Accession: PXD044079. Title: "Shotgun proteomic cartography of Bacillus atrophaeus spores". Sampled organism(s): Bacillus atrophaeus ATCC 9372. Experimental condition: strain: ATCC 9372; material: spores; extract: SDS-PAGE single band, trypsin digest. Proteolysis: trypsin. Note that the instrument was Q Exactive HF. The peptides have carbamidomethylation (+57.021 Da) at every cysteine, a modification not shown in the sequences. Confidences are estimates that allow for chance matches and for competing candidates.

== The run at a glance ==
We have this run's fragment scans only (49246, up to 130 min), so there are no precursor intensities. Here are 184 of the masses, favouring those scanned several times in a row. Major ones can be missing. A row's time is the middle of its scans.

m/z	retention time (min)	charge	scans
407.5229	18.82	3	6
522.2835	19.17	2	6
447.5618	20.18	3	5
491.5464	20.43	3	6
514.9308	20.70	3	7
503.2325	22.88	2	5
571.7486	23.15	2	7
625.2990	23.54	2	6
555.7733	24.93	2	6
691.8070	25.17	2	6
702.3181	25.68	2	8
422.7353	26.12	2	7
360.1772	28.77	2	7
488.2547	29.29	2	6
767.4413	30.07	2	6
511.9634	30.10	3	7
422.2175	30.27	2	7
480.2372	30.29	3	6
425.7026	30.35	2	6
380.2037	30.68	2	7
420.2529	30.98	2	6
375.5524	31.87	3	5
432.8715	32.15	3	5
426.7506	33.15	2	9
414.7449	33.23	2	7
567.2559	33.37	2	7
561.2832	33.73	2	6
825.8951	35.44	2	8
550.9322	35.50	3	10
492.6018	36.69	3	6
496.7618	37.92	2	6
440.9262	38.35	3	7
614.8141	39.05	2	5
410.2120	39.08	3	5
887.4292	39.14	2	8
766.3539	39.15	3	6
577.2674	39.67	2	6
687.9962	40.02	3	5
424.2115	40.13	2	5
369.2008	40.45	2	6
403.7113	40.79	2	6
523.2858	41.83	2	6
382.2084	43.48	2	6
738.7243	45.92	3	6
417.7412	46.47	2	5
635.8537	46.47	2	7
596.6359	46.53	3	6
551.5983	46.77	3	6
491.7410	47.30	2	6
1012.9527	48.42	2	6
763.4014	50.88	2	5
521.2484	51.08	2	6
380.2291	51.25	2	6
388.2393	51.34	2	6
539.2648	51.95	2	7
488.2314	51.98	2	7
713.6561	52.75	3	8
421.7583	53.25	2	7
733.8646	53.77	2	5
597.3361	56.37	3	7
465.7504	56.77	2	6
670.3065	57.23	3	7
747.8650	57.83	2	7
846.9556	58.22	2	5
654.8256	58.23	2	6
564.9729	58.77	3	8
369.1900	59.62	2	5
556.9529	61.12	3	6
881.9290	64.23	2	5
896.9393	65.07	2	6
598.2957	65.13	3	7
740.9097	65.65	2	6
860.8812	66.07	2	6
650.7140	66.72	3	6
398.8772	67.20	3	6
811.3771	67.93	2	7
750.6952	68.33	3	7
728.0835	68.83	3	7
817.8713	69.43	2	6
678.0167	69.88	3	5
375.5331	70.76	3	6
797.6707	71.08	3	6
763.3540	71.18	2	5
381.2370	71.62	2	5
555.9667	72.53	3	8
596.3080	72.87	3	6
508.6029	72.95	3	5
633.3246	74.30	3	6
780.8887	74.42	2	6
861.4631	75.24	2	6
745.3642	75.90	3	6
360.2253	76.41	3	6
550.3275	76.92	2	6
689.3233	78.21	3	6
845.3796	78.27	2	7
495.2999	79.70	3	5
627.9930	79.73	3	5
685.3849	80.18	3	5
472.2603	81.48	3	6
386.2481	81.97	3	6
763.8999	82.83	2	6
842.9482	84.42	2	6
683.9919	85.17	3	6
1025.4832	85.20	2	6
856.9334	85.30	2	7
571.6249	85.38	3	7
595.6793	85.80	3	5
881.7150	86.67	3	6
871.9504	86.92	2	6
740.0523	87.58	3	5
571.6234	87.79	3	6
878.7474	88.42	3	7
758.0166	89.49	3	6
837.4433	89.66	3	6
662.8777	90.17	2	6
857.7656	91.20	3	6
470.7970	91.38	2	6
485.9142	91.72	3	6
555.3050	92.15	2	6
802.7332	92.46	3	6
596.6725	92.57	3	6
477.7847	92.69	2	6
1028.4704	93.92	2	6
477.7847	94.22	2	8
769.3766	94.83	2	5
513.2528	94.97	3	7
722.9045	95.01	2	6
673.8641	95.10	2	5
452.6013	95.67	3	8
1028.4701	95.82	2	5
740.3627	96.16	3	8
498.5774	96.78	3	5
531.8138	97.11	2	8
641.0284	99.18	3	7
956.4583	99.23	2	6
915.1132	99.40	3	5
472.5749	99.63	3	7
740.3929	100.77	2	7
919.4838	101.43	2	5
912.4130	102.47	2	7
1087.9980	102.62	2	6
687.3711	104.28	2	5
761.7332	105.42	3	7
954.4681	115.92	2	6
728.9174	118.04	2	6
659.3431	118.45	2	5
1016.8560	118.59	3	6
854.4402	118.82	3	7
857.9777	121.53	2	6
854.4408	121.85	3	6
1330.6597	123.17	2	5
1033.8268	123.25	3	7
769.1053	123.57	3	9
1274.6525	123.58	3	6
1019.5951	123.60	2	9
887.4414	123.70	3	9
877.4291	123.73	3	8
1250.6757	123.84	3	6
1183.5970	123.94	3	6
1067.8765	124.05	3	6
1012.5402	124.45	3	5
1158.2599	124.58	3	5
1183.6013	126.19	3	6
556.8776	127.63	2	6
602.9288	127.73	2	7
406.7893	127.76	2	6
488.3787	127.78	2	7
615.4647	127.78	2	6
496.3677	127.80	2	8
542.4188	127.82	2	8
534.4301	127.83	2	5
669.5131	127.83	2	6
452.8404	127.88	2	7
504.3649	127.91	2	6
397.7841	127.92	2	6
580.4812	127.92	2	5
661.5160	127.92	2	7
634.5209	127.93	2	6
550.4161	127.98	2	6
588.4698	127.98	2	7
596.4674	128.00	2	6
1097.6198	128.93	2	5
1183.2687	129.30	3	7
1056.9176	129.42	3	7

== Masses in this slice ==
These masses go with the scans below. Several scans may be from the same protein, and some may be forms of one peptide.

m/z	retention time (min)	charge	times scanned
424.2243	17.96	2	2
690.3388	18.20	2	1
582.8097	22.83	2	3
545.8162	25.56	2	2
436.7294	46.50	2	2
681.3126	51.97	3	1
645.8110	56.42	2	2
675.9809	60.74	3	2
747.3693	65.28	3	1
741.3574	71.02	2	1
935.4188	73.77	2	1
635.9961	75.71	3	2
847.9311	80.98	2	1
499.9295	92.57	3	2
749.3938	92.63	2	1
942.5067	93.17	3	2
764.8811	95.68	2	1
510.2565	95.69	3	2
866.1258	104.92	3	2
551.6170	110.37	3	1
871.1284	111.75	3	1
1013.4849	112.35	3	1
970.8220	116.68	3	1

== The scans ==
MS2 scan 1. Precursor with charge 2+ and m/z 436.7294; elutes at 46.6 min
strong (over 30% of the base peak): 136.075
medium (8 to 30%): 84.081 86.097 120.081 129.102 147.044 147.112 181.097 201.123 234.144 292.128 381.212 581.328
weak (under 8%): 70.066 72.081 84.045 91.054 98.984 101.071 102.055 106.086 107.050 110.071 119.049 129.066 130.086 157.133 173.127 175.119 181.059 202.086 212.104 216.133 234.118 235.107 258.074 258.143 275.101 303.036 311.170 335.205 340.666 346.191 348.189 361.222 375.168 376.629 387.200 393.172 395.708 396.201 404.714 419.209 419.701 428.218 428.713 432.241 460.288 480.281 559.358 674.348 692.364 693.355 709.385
Possible sequences: {"YQTVFSK": "99%"}
Source protein: S-adenosylmethionine:tRNA ribosyltransferase-isomerase (queA, A0ABM5LZB6)
Fragment matches:
* 72.08 = V immonium
* 84.05 = Q-NH3 immonium
* 84.08 = K-NH3 immonium
* 101.07 = Q immonium
* 120.08 = F immonium
* 129.10 = y1-H2O
* 130.09 = y1-NH3
* 136.08 = Y immonium
* 147.11 = y1
* 173.13 = internal TV-CO
* 201.12 = internal TV
* 216.13 = y2-H2O
* 234.14 = y2
* 235.11 = internal FS
* 275.10 = b2-NH3
* 292.13 = b2
* 346.19 = y6-H2O++
* 348.19 = internal TVF
* 375.17 = b3-H2O
* 381.21 = y3
* 393.17 = b3
* 428.22 = precursor-NH3++
* 480.28 = y4
* 581.33 = y5
* 692.36 = y6-NH3
* 709.39 = y6

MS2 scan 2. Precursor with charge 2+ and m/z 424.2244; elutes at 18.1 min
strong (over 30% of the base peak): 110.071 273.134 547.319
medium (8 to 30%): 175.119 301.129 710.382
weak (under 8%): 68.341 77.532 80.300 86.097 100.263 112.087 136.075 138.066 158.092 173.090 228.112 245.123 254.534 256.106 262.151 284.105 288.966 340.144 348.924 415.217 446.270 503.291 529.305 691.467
Possible sequences: {"HYTALSR": "99%"}
Source protein: Probable glycine dehydrogenase (decarboxylating) subunit 2 (gcvPB, A0ABM5LYY3)
Fragment matches:
* 86.10 = L/I immonium
* 110.07 = H immonium
* 112.09 = R-NH3 immonium
* 136.08 = Y immonium
* 158.09 = y1-NH3
* 173.09 = internal TA
* 175.12 = y1
* 245.12 = y2-NH3
* 262.15 = y2
* 273.13 = a2
* 301.13 = b2
* 415.22 = precursor-H2O++
* 446.27 = y4
* 529.31 = y5-H2O
* 547.32 = y5
* 710.38 = y6

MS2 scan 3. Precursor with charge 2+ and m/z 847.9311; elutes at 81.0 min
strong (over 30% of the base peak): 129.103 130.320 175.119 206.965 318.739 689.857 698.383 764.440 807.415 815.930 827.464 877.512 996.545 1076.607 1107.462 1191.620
Possible sequences: {"M(ox)NNKDQALIFELSR": "90%"}
Source protein: Probable glycine dehydrogenase (decarboxylating) subunit 2 (gcvPB, A0ABM5LYY3)
Fragment matches:
* 175.12 = y1
* 764.44 = y6
* 815.93 = precursor-CH4SO++
* 877.51 = y7
* 1076.61 = y9
* 1191.62 = y10

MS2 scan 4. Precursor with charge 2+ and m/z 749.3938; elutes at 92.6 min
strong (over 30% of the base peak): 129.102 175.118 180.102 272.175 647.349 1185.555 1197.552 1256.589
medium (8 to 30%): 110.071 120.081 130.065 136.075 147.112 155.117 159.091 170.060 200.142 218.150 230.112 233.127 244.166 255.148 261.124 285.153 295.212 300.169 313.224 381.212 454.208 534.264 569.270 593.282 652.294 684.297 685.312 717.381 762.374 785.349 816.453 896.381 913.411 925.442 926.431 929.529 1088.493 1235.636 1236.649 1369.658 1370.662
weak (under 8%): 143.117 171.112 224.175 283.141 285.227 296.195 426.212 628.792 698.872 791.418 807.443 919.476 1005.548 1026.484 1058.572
Possible sequences: {"KLAPYYDLPFDR": "99%"}
Source protein: Probable glycine dehydrogenase (decarboxylating) subunit 2 (gcvPB, A0ABM5LYY3)
Fragment matches:
* 120.08 = F immonium
* 136.08 = Y immonium
* 175.12 = y1
* 224.18 = b2-H2O
* 285.23 = a3
* 295.21 = b3-H2O
* 296.20 = b3-NH3
* 313.22 = b3
* 426.21 = b7++
* 534.26 = y4
* 593.28 = y9++
* 628.79 = y10++
* 647.35 = y5
* 652.29 = internal PYYDL
* 762.37 = y6
* 925.44 = y7
* 1088.49 = y8
* 1185.56 = y9
* 1256.59 = y10
* 1369.66 = y11
* 1370.66 = y11 iso1

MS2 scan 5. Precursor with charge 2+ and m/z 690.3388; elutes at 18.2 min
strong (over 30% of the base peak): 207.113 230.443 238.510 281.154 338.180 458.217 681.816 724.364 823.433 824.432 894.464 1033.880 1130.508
Possible sequences: {"AYNHAVEKEYR": "90%"}
Source protein: S-adenosylmethionine:tRNA ribosyltransferase-isomerase (queA, A0ABM5LZB6)
Fragment matches:
* 207.11 = a2
* 338.18 = y2
* 681.82 = precursor-NH3++
* 724.36 = y5
* 823.43 = y6
* 894.46 = y7

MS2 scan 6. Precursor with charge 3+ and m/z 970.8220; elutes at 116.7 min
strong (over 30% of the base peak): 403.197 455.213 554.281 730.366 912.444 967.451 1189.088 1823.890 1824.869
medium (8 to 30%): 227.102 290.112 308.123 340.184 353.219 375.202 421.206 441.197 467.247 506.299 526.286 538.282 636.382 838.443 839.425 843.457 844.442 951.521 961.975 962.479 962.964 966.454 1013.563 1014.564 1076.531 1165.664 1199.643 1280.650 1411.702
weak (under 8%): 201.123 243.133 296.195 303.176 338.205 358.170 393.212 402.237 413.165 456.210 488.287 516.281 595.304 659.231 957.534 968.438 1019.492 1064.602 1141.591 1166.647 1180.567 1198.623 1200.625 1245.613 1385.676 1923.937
Possible sequences: {"IGYSLPELDVPEADMDTLLSDGYIRK": "90%"}
Source protein: Probable glycine dehydrogenase (decarboxylating) subunit 2 (gcvPB, A0ABM5LYY3)
Fragment matches:
* 290.11 = internal GYS-H2O
* 308.12 = internal GYS
* 340.18 = internal LPE
* 393.21 = a4
* 403.20 = b4-H2O
* 413.17 = internal PEAD
* 421.21 = b4
* 441.20 = internal DVPE
* 455.21 = internal PELD
* 516.28 = b5-H2O
* 554.28 = internal PELDV
* 636.38 = y5
* 659.23 = internal PEADMD
* 838.44 = y7
* 912.44 = y16++
* 951.52 = y8
* 961.98 = y17++
* 962.48 = y17++ iso1
* 1019.49 = y18++
* 1064.60 = y9
* 1165.66 = y10
* 1180.57 = y21-NH3++
* 1189.09 = y21++
* 1245.61 = y22++
* 1280.65 = y23-NH3++
* 1411.70 = y12
* 1823.89 = y16

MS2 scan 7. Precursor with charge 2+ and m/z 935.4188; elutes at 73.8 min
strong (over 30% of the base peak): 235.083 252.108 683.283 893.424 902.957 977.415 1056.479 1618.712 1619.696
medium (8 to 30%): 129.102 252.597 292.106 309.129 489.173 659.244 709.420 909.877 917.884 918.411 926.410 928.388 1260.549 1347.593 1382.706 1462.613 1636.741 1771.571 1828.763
Possible sequences: {"NHGVDSGFYPLGSCTMK": "90%"}
Source protein: Probable glycine dehydrogenase (decarboxylating) subunit 2 (gcvPB, A0ABM5LYY3)
Fragment matches:
* 129.10 = y1-H2O
* 235.08 = b2-NH3
* 252.11 = b2
* 292.11 = b3-NH3
* 309.13 = b3
* 683.28 = y6
* 893.42 = y8
* 926.41 = precursor-H2O++
* 977.42 = b9
* 1056.48 = y9
* 1260.55 = y11
* 1347.59 = y12
* 1462.61 = y13
* 1618.71 = y15

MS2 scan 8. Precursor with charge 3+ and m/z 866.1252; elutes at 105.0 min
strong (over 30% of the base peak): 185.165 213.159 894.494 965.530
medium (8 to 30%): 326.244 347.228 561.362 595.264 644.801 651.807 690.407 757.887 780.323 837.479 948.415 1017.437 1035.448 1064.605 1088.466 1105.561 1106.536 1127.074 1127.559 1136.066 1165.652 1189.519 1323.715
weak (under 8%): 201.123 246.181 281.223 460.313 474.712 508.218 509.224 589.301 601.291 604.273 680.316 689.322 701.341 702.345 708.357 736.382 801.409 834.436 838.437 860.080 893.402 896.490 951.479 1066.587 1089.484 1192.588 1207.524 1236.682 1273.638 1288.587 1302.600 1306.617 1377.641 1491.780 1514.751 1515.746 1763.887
Possible sequences: {"VIIPDSAHGTNPASATVAGFETITVK": "99%"}
Source protein: Probable glycine dehydrogenase (decarboxylating) subunit 2 (gcvPB, A0ABM5LYY3)
Fragment matches:
* 185.17 = a2
* 201.12 = internal TV
* 213.16 = b2
* 246.18 = y2
* 326.24 = b3
* 347.23 = y3
* 460.31 = y4
* 508.22 = internal PDSAH
* 561.36 = y5
* 690.41 = y6
* 757.89 = b16-H2O++
* 837.48 = y7
* 894.49 = y8
* 965.53 = y9
* 1064.61 = y10
* 1105.56 = b11
* 1127.07 = y23-H2O++
* 1127.56 = y23-NH3++
* 1136.07 = y23++
* 1165.65 = y11
* 1236.68 = y12
* 1273.64 = b13
* 1323.72 = y13
* 1514.75 = b16-H2O
* 1515.75 = b16-NH3

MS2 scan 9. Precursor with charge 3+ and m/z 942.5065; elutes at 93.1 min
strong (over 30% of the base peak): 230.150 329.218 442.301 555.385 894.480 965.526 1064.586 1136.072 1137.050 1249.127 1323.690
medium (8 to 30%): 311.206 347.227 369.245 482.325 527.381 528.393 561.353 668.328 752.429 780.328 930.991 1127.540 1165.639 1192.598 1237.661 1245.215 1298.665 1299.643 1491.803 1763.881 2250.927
Relative to scan 8, the neutral mass is about 229.14 Da heavier. Recurring here: scan 8's y3, y5, y8, y9, y10, y11, y13 and y23++. Shifted by that mass: scan 8's b2 to 442.30 (b4 here), b3 to 555.39 (b5 here).
Possible sequences: {"TKVIIPDSAHGTNPASATVAGFETITVK": "90%"}
Source protein: Probable glycine dehydrogenase (decarboxylating) subunit 2 (gcvPB, A0ABM5LYY3)
Fragment matches:
* 230.15 = b2
* 311.21 = b3-H2O
* 329.22 = b3
* 347.23 = y3
* 442.30 = b4
* 555.39 = b5
* 561.35 = y5
* 894.48 = y8
* 930.99 = b19++
* 965.53 = y9
* 1064.59 = y10
* 1127.54 = y23-NH3++
* 1136.07 = y23++
* 1165.64 = y11
* 1192.60 = y24++
* 1249.13 = y25++
* 1298.67 = y26++
* 1323.69 = y13
* 1491.80 = y15

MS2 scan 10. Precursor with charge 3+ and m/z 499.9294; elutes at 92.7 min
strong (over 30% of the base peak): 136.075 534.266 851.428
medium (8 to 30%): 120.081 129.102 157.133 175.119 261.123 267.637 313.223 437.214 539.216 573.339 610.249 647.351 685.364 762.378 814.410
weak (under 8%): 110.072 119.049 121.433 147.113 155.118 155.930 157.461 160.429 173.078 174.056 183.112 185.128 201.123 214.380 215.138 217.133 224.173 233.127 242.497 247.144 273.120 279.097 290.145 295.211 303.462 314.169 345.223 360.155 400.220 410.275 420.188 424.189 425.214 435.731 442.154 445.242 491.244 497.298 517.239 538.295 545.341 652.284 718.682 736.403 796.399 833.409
The same neutral mass as scan 4, at another charge and at about the same time. Recurring here: scan 4's b3, y1, y4, y5 and y6.
Possible sequences: {"KLAPYYDLPFDR": "99%"}
Source protein: Probable glycine dehydrogenase (decarboxylating) subunit 2 (gcvPB, A0ABM5LYY3)
Fragment matches:
* 120.08 = F immonium
* 136.08 = Y immonium
* 157.13 = internal LA-CO
* 175.12 = y1
* 185.13 = internal LA
* 224.17 = b2-H2O
* 233.13 = internal PY-CO
* 261.12 = internal PY
* 267.64 = y4++
* 273.12 = y2-NH3
* 279.10 = internal YD
* 290.15 = y2
* 295.21 = b3-H2O
* 313.22 = b3
* 360.16 = internal PFD
* 410.28 = b4
* 420.19 = y3-NH3
* 424.19 = internal PYY
* 437.21 = y3
* 445.24 = internal LAPY
* 517.24 = y4-NH3
* 534.27 = y4
* 539.22 = internal PYYD
* 545.34 = a5
* 573.34 = b5
* 647.35 = y5
* 736.40 = b6
* 762.38 = y6
* 851.43 = b7

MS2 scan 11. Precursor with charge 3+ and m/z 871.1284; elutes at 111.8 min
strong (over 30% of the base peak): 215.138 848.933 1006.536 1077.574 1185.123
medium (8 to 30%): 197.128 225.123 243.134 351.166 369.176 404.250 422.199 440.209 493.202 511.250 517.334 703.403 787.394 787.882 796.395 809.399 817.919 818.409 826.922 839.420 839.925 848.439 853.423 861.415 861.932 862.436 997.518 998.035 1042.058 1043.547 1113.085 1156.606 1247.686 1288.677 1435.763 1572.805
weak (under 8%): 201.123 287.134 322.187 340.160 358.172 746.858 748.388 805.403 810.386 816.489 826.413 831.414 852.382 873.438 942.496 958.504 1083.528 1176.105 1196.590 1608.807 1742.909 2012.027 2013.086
Possible sequences: {"EIGSAAAPTAGLHFTEEILGELKEK": "99%"}
Source protein: S-adenosylmethionine:tRNA ribosyltransferase-isomerase (queA, A0ABM5LZB6)
Fragment matches:
* 215.14 = a2
* 225.12 = b2-H2O
* 243.13 = b2
* 287.13 = internal GSAA
* 369.18 = b4-H2O
* 404.25 = y3
* 440.21 = b5-H2O
* 511.25 = b6-H2O
* 517.33 = y4
* 703.40 = y6
* 816.49 = y7
* 997.52 = y18-H2O++
* 998.04 = y18-NH3++
* 1006.54 = y18++
* 1042.06 = y19++
* 1077.57 = y20++
* 1113.09 = y21++
* 1156.61 = y22++
* 1176.11 = y23-H2O++
* 1185.12 = y23++
* 1435.76 = y12
* 1572.81 = y13
* 1742.91 = y15

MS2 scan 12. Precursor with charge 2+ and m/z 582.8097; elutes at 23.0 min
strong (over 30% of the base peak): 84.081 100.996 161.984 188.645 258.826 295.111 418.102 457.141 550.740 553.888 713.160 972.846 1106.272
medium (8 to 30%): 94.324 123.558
Possible sequences: no peptide assigned

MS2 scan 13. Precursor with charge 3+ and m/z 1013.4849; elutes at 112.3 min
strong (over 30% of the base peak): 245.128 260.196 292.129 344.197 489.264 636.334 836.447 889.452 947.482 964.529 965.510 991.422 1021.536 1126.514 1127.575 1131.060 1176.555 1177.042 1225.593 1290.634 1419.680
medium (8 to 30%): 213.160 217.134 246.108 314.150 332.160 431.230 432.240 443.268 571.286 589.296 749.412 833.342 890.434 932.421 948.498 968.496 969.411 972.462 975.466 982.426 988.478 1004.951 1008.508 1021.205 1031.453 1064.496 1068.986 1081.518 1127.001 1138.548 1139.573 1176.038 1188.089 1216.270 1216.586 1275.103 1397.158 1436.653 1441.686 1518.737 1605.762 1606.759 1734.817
Possible sequences: {"SASPFVVVDNCKESVEYYQSIFGGDIK": "99%"}
Source protein: Glyoxalase/fosfomycin resistance/dioxygenase domain-containing protein (BATR1942_20445, A0ABN3ZGQ7)
Fragment matches:
* 217.13 = internal PF-CO
* 245.13 = internal PF
* 246.11 = b3
* 260.20 = y2
* 292.13 = internal YQ
* 314.15 = internal SPF-H2O
* 332.16 = internal SPF
* 344.20 = internal PFV
* 431.23 = internal SPFV
* 432.24 = y4
* 489.26 = y5
* 571.29 = b6-H2O
* 589.30 = b6
* 636.33 = y6
* 749.41 = y7
* 836.45 = y8
* 947.48 = y9-NH3
* 1068.99 = y18++
* 1126.51 = y19++
* 1127.58 = y10
* 1176.04 = y20++
* 1176.56 = b11
* 1216.59 = y21-H2O++
* 1225.59 = y21++
* 1275.10 = y22++
* 1290.63 = y11
* 1397.16 = y24++
* 1419.68 = y12
* 1518.74 = y13
* 1605.76 = y14
* 1606.76 = y14 iso1
* 1734.82 = y15

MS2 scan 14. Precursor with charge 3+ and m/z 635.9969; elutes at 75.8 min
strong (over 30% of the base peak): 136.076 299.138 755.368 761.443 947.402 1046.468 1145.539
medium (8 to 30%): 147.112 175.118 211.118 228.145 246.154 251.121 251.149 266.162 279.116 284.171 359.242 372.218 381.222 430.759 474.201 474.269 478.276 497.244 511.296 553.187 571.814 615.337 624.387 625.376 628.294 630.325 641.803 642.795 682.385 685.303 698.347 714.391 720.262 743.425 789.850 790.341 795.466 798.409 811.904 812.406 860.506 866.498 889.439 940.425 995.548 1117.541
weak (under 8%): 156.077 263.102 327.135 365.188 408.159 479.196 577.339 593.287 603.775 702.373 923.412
Possible sequences: {"ARPGDMGFDVVHLNLHK": "99%"}
Source protein: Probable glycine dehydrogenase (decarboxylating) subunit 2 (gcvPB, A0ABM5LYY3)
Fragment matches:
* 147.11 = y1
* 211.12 = b2-NH3
* 228.15 = b2
* 251.15 = internal HL
* 263.10 = internal FD
* 266.16 = y2-H2O
* 284.17 = y2
* 365.19 = b4-NH3
* 381.22 = y6++
* 430.76 = y7++
* 474.20 = b9++
* 478.28 = internal HLNL
* 497.24 = b5
* 511.30 = y4
* 624.39 = y5
* 628.29 = b6
* 630.33 = precursor-NH3+++
* 641.80 = b12++
* 685.30 = b7
* 698.35 = b13++
* 755.37 = b14++
* 761.44 = y6
* 811.90 = b15++
* 812.41 = b15++ iso1
* 860.51 = y7
* 947.40 = b9
* 1046.47 = b10
* 1117.54 = a11
* 1145.54 = b11

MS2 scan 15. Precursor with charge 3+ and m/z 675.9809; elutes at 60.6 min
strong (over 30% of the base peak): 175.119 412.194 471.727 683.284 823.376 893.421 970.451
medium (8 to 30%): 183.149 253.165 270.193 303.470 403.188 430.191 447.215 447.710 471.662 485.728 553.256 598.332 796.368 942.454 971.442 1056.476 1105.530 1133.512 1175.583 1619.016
Against scan 7, the neutral mass is about 156.10 Da heavier. Shared peaks include scan 7's y6, y8 and y9. Shifted by that mass: scan 7's b9 to 1133.51 (b10 here).
Possible sequences: {"RNHGVDSGFYPLGSCTMK": "90%"}
Source protein: Probable glycine dehydrogenase (decarboxylating) subunit 2 (gcvPB, A0ABM5LYY3)
Fragment matches:
* 403.19 = b8-H2O++
* 412.19 = b8++
* 447.22 = y8++
* 485.73 = b9++
* 683.28 = y6
* 796.37 = y7
* 823.38 = b8
* 893.42 = y8
* 942.45 = a9
* 970.45 = b9
* 1056.48 = y9
* 1133.51 = b10

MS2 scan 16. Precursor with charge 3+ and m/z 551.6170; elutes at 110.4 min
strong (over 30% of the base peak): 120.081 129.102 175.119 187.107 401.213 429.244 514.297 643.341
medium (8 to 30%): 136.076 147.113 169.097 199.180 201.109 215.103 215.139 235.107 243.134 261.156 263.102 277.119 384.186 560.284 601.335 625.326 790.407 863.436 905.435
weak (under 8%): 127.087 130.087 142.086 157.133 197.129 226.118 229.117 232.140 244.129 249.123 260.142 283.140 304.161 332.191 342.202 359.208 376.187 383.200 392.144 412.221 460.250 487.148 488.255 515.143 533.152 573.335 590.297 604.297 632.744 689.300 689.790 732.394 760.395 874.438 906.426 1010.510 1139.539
Possible sequences: {"MKVELFDFELPER": "99%"}
Source protein: S-adenosylmethionine:tRNA ribosyltransferase-isomerase (queA, A0ABM5LZB6)
Fragment matches:
* 120.08 = F immonium
* 175.12 = y1
* 201.11 = y3++
* 215.14 = internal EL-CO
* 229.12 = internal VE
* 235.11 = internal FD-CO
* 243.13 = internal EL
* 249.12 = internal FE-CO
* 260.14 = b2
* 263.10 = internal FD
* 277.12 = internal FE
* 304.16 = y2
* 342.20 = internal VEL
* 359.21 = b3
* 376.19 = internal LFD
* 383.20 = y3-H2O
* 384.19 = y3-NH3
* 392.14 = internal DFE
* 401.21 = y3
* 488.26 = b4
* 514.30 = y4
* 601.34 = b5
* 625.33 = y5-H2O
* 643.34 = y5
* 790.41 = y6
* 863.44 = b7
* 905.44 = y7
* 1010.51 = b8
* 1139.54 = b9

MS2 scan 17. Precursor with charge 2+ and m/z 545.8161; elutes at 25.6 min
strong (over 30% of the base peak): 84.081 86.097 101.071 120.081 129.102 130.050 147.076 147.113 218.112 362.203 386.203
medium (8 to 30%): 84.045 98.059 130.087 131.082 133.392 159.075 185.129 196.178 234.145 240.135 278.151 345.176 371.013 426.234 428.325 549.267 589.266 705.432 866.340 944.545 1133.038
Possible sequences: {"KKVSVYPAAQ": "90%"}
Source protein: Large ribosomal subunit protein bL27 (rpmA, A0ABM5LZX3)
Fragment matches:
* 84.05 = Q-NH3 immonium
* 84.08 = K-NH3 immonium
* 101.07 = Q immonium
* 130.05 = y1-NH3
* 147.08 = y1
* 218.11 = y2
* 240.14 = internal PAA
* 386.20 = y4
* 549.27 = y5
* 705.43 = b6
* 944.55 = b9

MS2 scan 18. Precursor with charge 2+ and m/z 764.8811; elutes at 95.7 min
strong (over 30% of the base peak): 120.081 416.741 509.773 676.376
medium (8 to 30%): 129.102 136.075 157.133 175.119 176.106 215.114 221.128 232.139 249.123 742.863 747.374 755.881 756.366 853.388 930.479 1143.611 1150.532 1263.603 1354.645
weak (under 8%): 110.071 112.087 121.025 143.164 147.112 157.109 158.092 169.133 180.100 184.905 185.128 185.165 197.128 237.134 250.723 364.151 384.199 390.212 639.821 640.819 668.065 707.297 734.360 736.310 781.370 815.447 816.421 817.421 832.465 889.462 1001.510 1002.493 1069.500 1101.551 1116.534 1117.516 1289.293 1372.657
Possible sequences: {"FTFDADRPFSIGR": "99%"}
Source protein: Probable glycine dehydrogenase (decarboxylating) subunit 2 (gcvPB, A0ABM5LYY3)
Fragment matches:
* 112.09 = R-NH3 immonium
* 120.08 = F immonium
* 157.11 = y1-H2O
* 158.09 = y1-NH3
* 175.12 = y1
* 215.11 = y2-NH3
* 221.13 = a2
* 232.14 = y2
* 249.12 = b2
* 364.15 = internal TFD
* 416.74 = y7++
* 509.77 = y9++
* 640.82 = y11++
* 676.38 = y6
* 755.88 = precursor-H2O++
* 756.37 = precursor-NH3++
* 815.45 = y7-NH3
* 853.39 = b7
* 930.48 = y8-NH3
* 1001.51 = y9-NH3
* 1116.53 = y10-NH3
* 1263.60 = y11-NH3
* 1354.65 = b12

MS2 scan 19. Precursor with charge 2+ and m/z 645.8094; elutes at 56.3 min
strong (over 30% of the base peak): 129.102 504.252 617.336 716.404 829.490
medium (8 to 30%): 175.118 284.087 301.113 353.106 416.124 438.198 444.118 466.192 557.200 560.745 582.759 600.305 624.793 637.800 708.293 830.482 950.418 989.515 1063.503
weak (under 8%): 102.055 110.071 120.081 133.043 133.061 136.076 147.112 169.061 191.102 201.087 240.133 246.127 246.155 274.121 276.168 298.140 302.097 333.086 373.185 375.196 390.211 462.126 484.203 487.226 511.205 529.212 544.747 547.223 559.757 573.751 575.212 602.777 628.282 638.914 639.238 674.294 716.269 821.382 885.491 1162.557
Possible sequences: {"EGDCLVLNNTR": "99%"}
Source protein: S-adenosylmethionine:tRNA ribosyltransferase-isomerase (queA, A0ABM5LZB6)
Fragment matches:
* 102.06 = a1
* 133.04 = C(cam) immonium
* 169.06 = b2-H2O
* 175.12 = y1
* 246.13 = internal CL-CO
* 274.12 = internal CL
* 276.17 = y2
* 284.09 = b3-H2O
* 302.10 = b3
* 333.09 = internal GDC
* 373.19 = y3-NH3
* 390.21 = y3
* 444.12 = b4-H2O
* 462.13 = b4
* 487.23 = y4-NH3
* 504.25 = y4
* 557.20 = b5-H2O
* 575.21 = b5
* 600.31 = y5-NH3
* 617.34 = y5
* 674.29 = b6
* 716.40 = y6
* 829.49 = y7
* 989.52 = y8
Probably co-isolated: KVIELSMDEAR, charge 2, m/z 645.84; its peaks: y2 246.16, y3 375.20, y6 708.29, y7 821.38, y8 950.42, y9 1063.50

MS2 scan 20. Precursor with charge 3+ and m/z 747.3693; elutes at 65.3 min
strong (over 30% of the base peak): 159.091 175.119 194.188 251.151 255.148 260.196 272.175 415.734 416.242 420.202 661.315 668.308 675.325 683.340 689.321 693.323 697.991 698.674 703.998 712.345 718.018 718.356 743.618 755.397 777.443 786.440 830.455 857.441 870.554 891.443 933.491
Possible sequences: unknown

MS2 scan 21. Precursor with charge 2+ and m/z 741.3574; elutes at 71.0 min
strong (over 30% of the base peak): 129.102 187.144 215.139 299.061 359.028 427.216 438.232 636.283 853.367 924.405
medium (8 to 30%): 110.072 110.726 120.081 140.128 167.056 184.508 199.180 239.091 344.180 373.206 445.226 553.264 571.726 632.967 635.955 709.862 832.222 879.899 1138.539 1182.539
Possible sequences: {"TLETIAGENN(deam)GSFK": "98%"}
Source protein: S-adenosylmethionine:tRNA ribosyltransferase-isomerase (queA, A0ABM5LZB6)
Fragment matches:
* 120.08 = F immonium
* 129.10 = y1-H2O
* 187.14 = a2
* 215.14 = b2
* 344.18 = b3
* 427.22 = b4-H2O
* 438.23 = y4
* 445.23 = b4
* 553.26 = y5
* 853.37 = y8
* 924.41 = y9
* 1138.54 = y11

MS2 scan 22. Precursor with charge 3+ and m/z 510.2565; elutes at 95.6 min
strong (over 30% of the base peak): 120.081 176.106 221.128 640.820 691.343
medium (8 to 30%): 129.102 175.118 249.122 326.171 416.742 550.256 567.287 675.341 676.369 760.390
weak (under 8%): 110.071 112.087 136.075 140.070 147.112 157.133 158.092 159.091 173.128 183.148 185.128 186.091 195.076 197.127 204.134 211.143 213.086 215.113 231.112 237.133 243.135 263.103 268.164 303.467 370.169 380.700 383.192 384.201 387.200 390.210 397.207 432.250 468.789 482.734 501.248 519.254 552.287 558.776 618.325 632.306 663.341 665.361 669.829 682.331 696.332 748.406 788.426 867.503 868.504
Same neutral mass as scan 18, in a different charge state and at about the same time. The peaks in common include that scan's b2, y1, y6, y7++ and y11++.
Possible sequences: {"FTFDADRPFSIGR": "99%"}
Source protein: Probable glycine dehydrogenase (decarboxylating) subunit 2 (gcvPB, A0ABM5LYY3)
Fragment matches:
* 112.09 = R-NH3 immonium
* 120.08 = F immonium
* 158.09 = y1-NH3
* 175.12 = y1
* 215.11 = y2-NH3
* 221.13 = a2
* 231.11 = b2-H2O
* 249.12 = b2
* 263.10 = internal FD
* 416.74 = y7++
* 432.25 = y4
* 558.78 = y10-NH3++
* 567.29 = y10++
* 632.31 = y11-NH3++
* 640.82 = y11++
* 676.37 = y6
* 691.34 = y12++
Probably co-isolated: VHFPALTPLYPDR, charge 3, m/z 509.28; its peaks: b2 237.13, b3 384.20, y3 387.20, y4 550.26, b5 552.29, y5 663.34, y6 760.39

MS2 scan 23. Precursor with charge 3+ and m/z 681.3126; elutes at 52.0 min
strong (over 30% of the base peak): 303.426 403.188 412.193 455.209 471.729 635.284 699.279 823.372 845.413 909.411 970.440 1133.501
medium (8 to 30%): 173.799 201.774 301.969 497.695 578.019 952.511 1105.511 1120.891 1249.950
Compared with scan 15, the neutral mass is about 16.00 Da heavier. The peaks in common include that scan's b8, b8++, b9 and b10. Moved by the same mass, divided by the ion's charge: scan 15's y6 to 699.28, y8 to 909.41, y8++ to 455.21.
Possible sequences: {"RNHGVDSGFYPLGSCTM(ox)K": "60%"}
Source protein: Probable glycine dehydrogenase (decarboxylating) subunit 2 (gcvPB, A0ABM5LYY3), if the peptide is right
Fragment matches:
* 403.19 = b8-H2O++
* 412.19 = b8++
* 455.21 = y8++
* 699.28 = y6
* 823.37 = b8
* 845.41 = y8-CH4SO
* 909.41 = y8
* 970.44 = b9
* 1105.51 = a10
* 1133.50 = b10

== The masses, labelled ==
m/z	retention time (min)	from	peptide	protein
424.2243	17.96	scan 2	HYTALSR	gcvPB
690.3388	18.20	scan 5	AYNHAVEKEYR	queA
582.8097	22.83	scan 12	not assigned	-
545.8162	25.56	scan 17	KKVSVYPAAQ	rpmA
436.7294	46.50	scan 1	YQTVFSK	queA
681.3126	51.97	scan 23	RNHGVDSGFYPLGSCTM(ox)K (uncertain)	gcvPB, if the peptide is right
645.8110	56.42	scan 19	EGDCLVLNNTR	queA
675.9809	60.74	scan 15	RNHGVDSGFYPLGSCTMK	gcvPB
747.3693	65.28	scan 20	not assigned	-
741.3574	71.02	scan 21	TLETIAGENN(deam)GSFK	queA
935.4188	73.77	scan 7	NHGVDSGFYPLGSCTMK	gcvPB
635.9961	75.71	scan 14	ARPGDMGFDVVHLNLHK	gcvPB
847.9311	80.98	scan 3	M(ox)NNKDQALIFELSR	gcvPB
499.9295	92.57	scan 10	KLAPYYDLPFDR	gcvPB
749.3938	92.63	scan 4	KLAPYYDLPFDR	gcvPB
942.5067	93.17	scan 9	TKVIIPDSAHGTNPASATVAGFETITVK	gcvPB
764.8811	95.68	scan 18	FTFDADRPFSIGR	gcvPB
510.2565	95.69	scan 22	FTFDADRPFSIGR	gcvPB
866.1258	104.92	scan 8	VIIPDSAHGTNPASATVAGFETITVK	gcvPB
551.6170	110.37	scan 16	MKVELFDFELPER	queA
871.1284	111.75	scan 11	EIGSAAAPTAGLHFTEEILGELKEK	queA
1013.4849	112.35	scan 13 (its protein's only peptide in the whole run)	SASPFVVVDNCKESVEYYQSIFGGDIK	Glyoxalase/fosfomycin resistance/dioxygenase domain-containing protein (A0ABN3ZGQ7) (rests on one peptide)
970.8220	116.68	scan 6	IGYSLPELDVPEADMDTLLSDGYIRK	gcvPB

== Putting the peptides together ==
- Scans 1, 5, 11, 16, 19 and 21: 6 peptides of S-adenosylmethionine:tRNA ribosyltransferase-isomerase (queA, A0ABM5LZB6). These scans cover residues 1-13, 52-62, 164-195, 259-272 and 321-331 of its 342 residues.
- Scans 2, 3, 4, 6, 7, 8, 9, 10, 14, 15, 18 and 22: 10 peptides of Probable glycine dehydrogenase (decarboxylating) subunit 2 (gcvPB, A0ABM5LYY3). These scans cover residues 1-14, 18-43, 59-83, 164-191, 257-273, 311-323 and 366-377 of its 491 residues. Scan 23 may belong here too.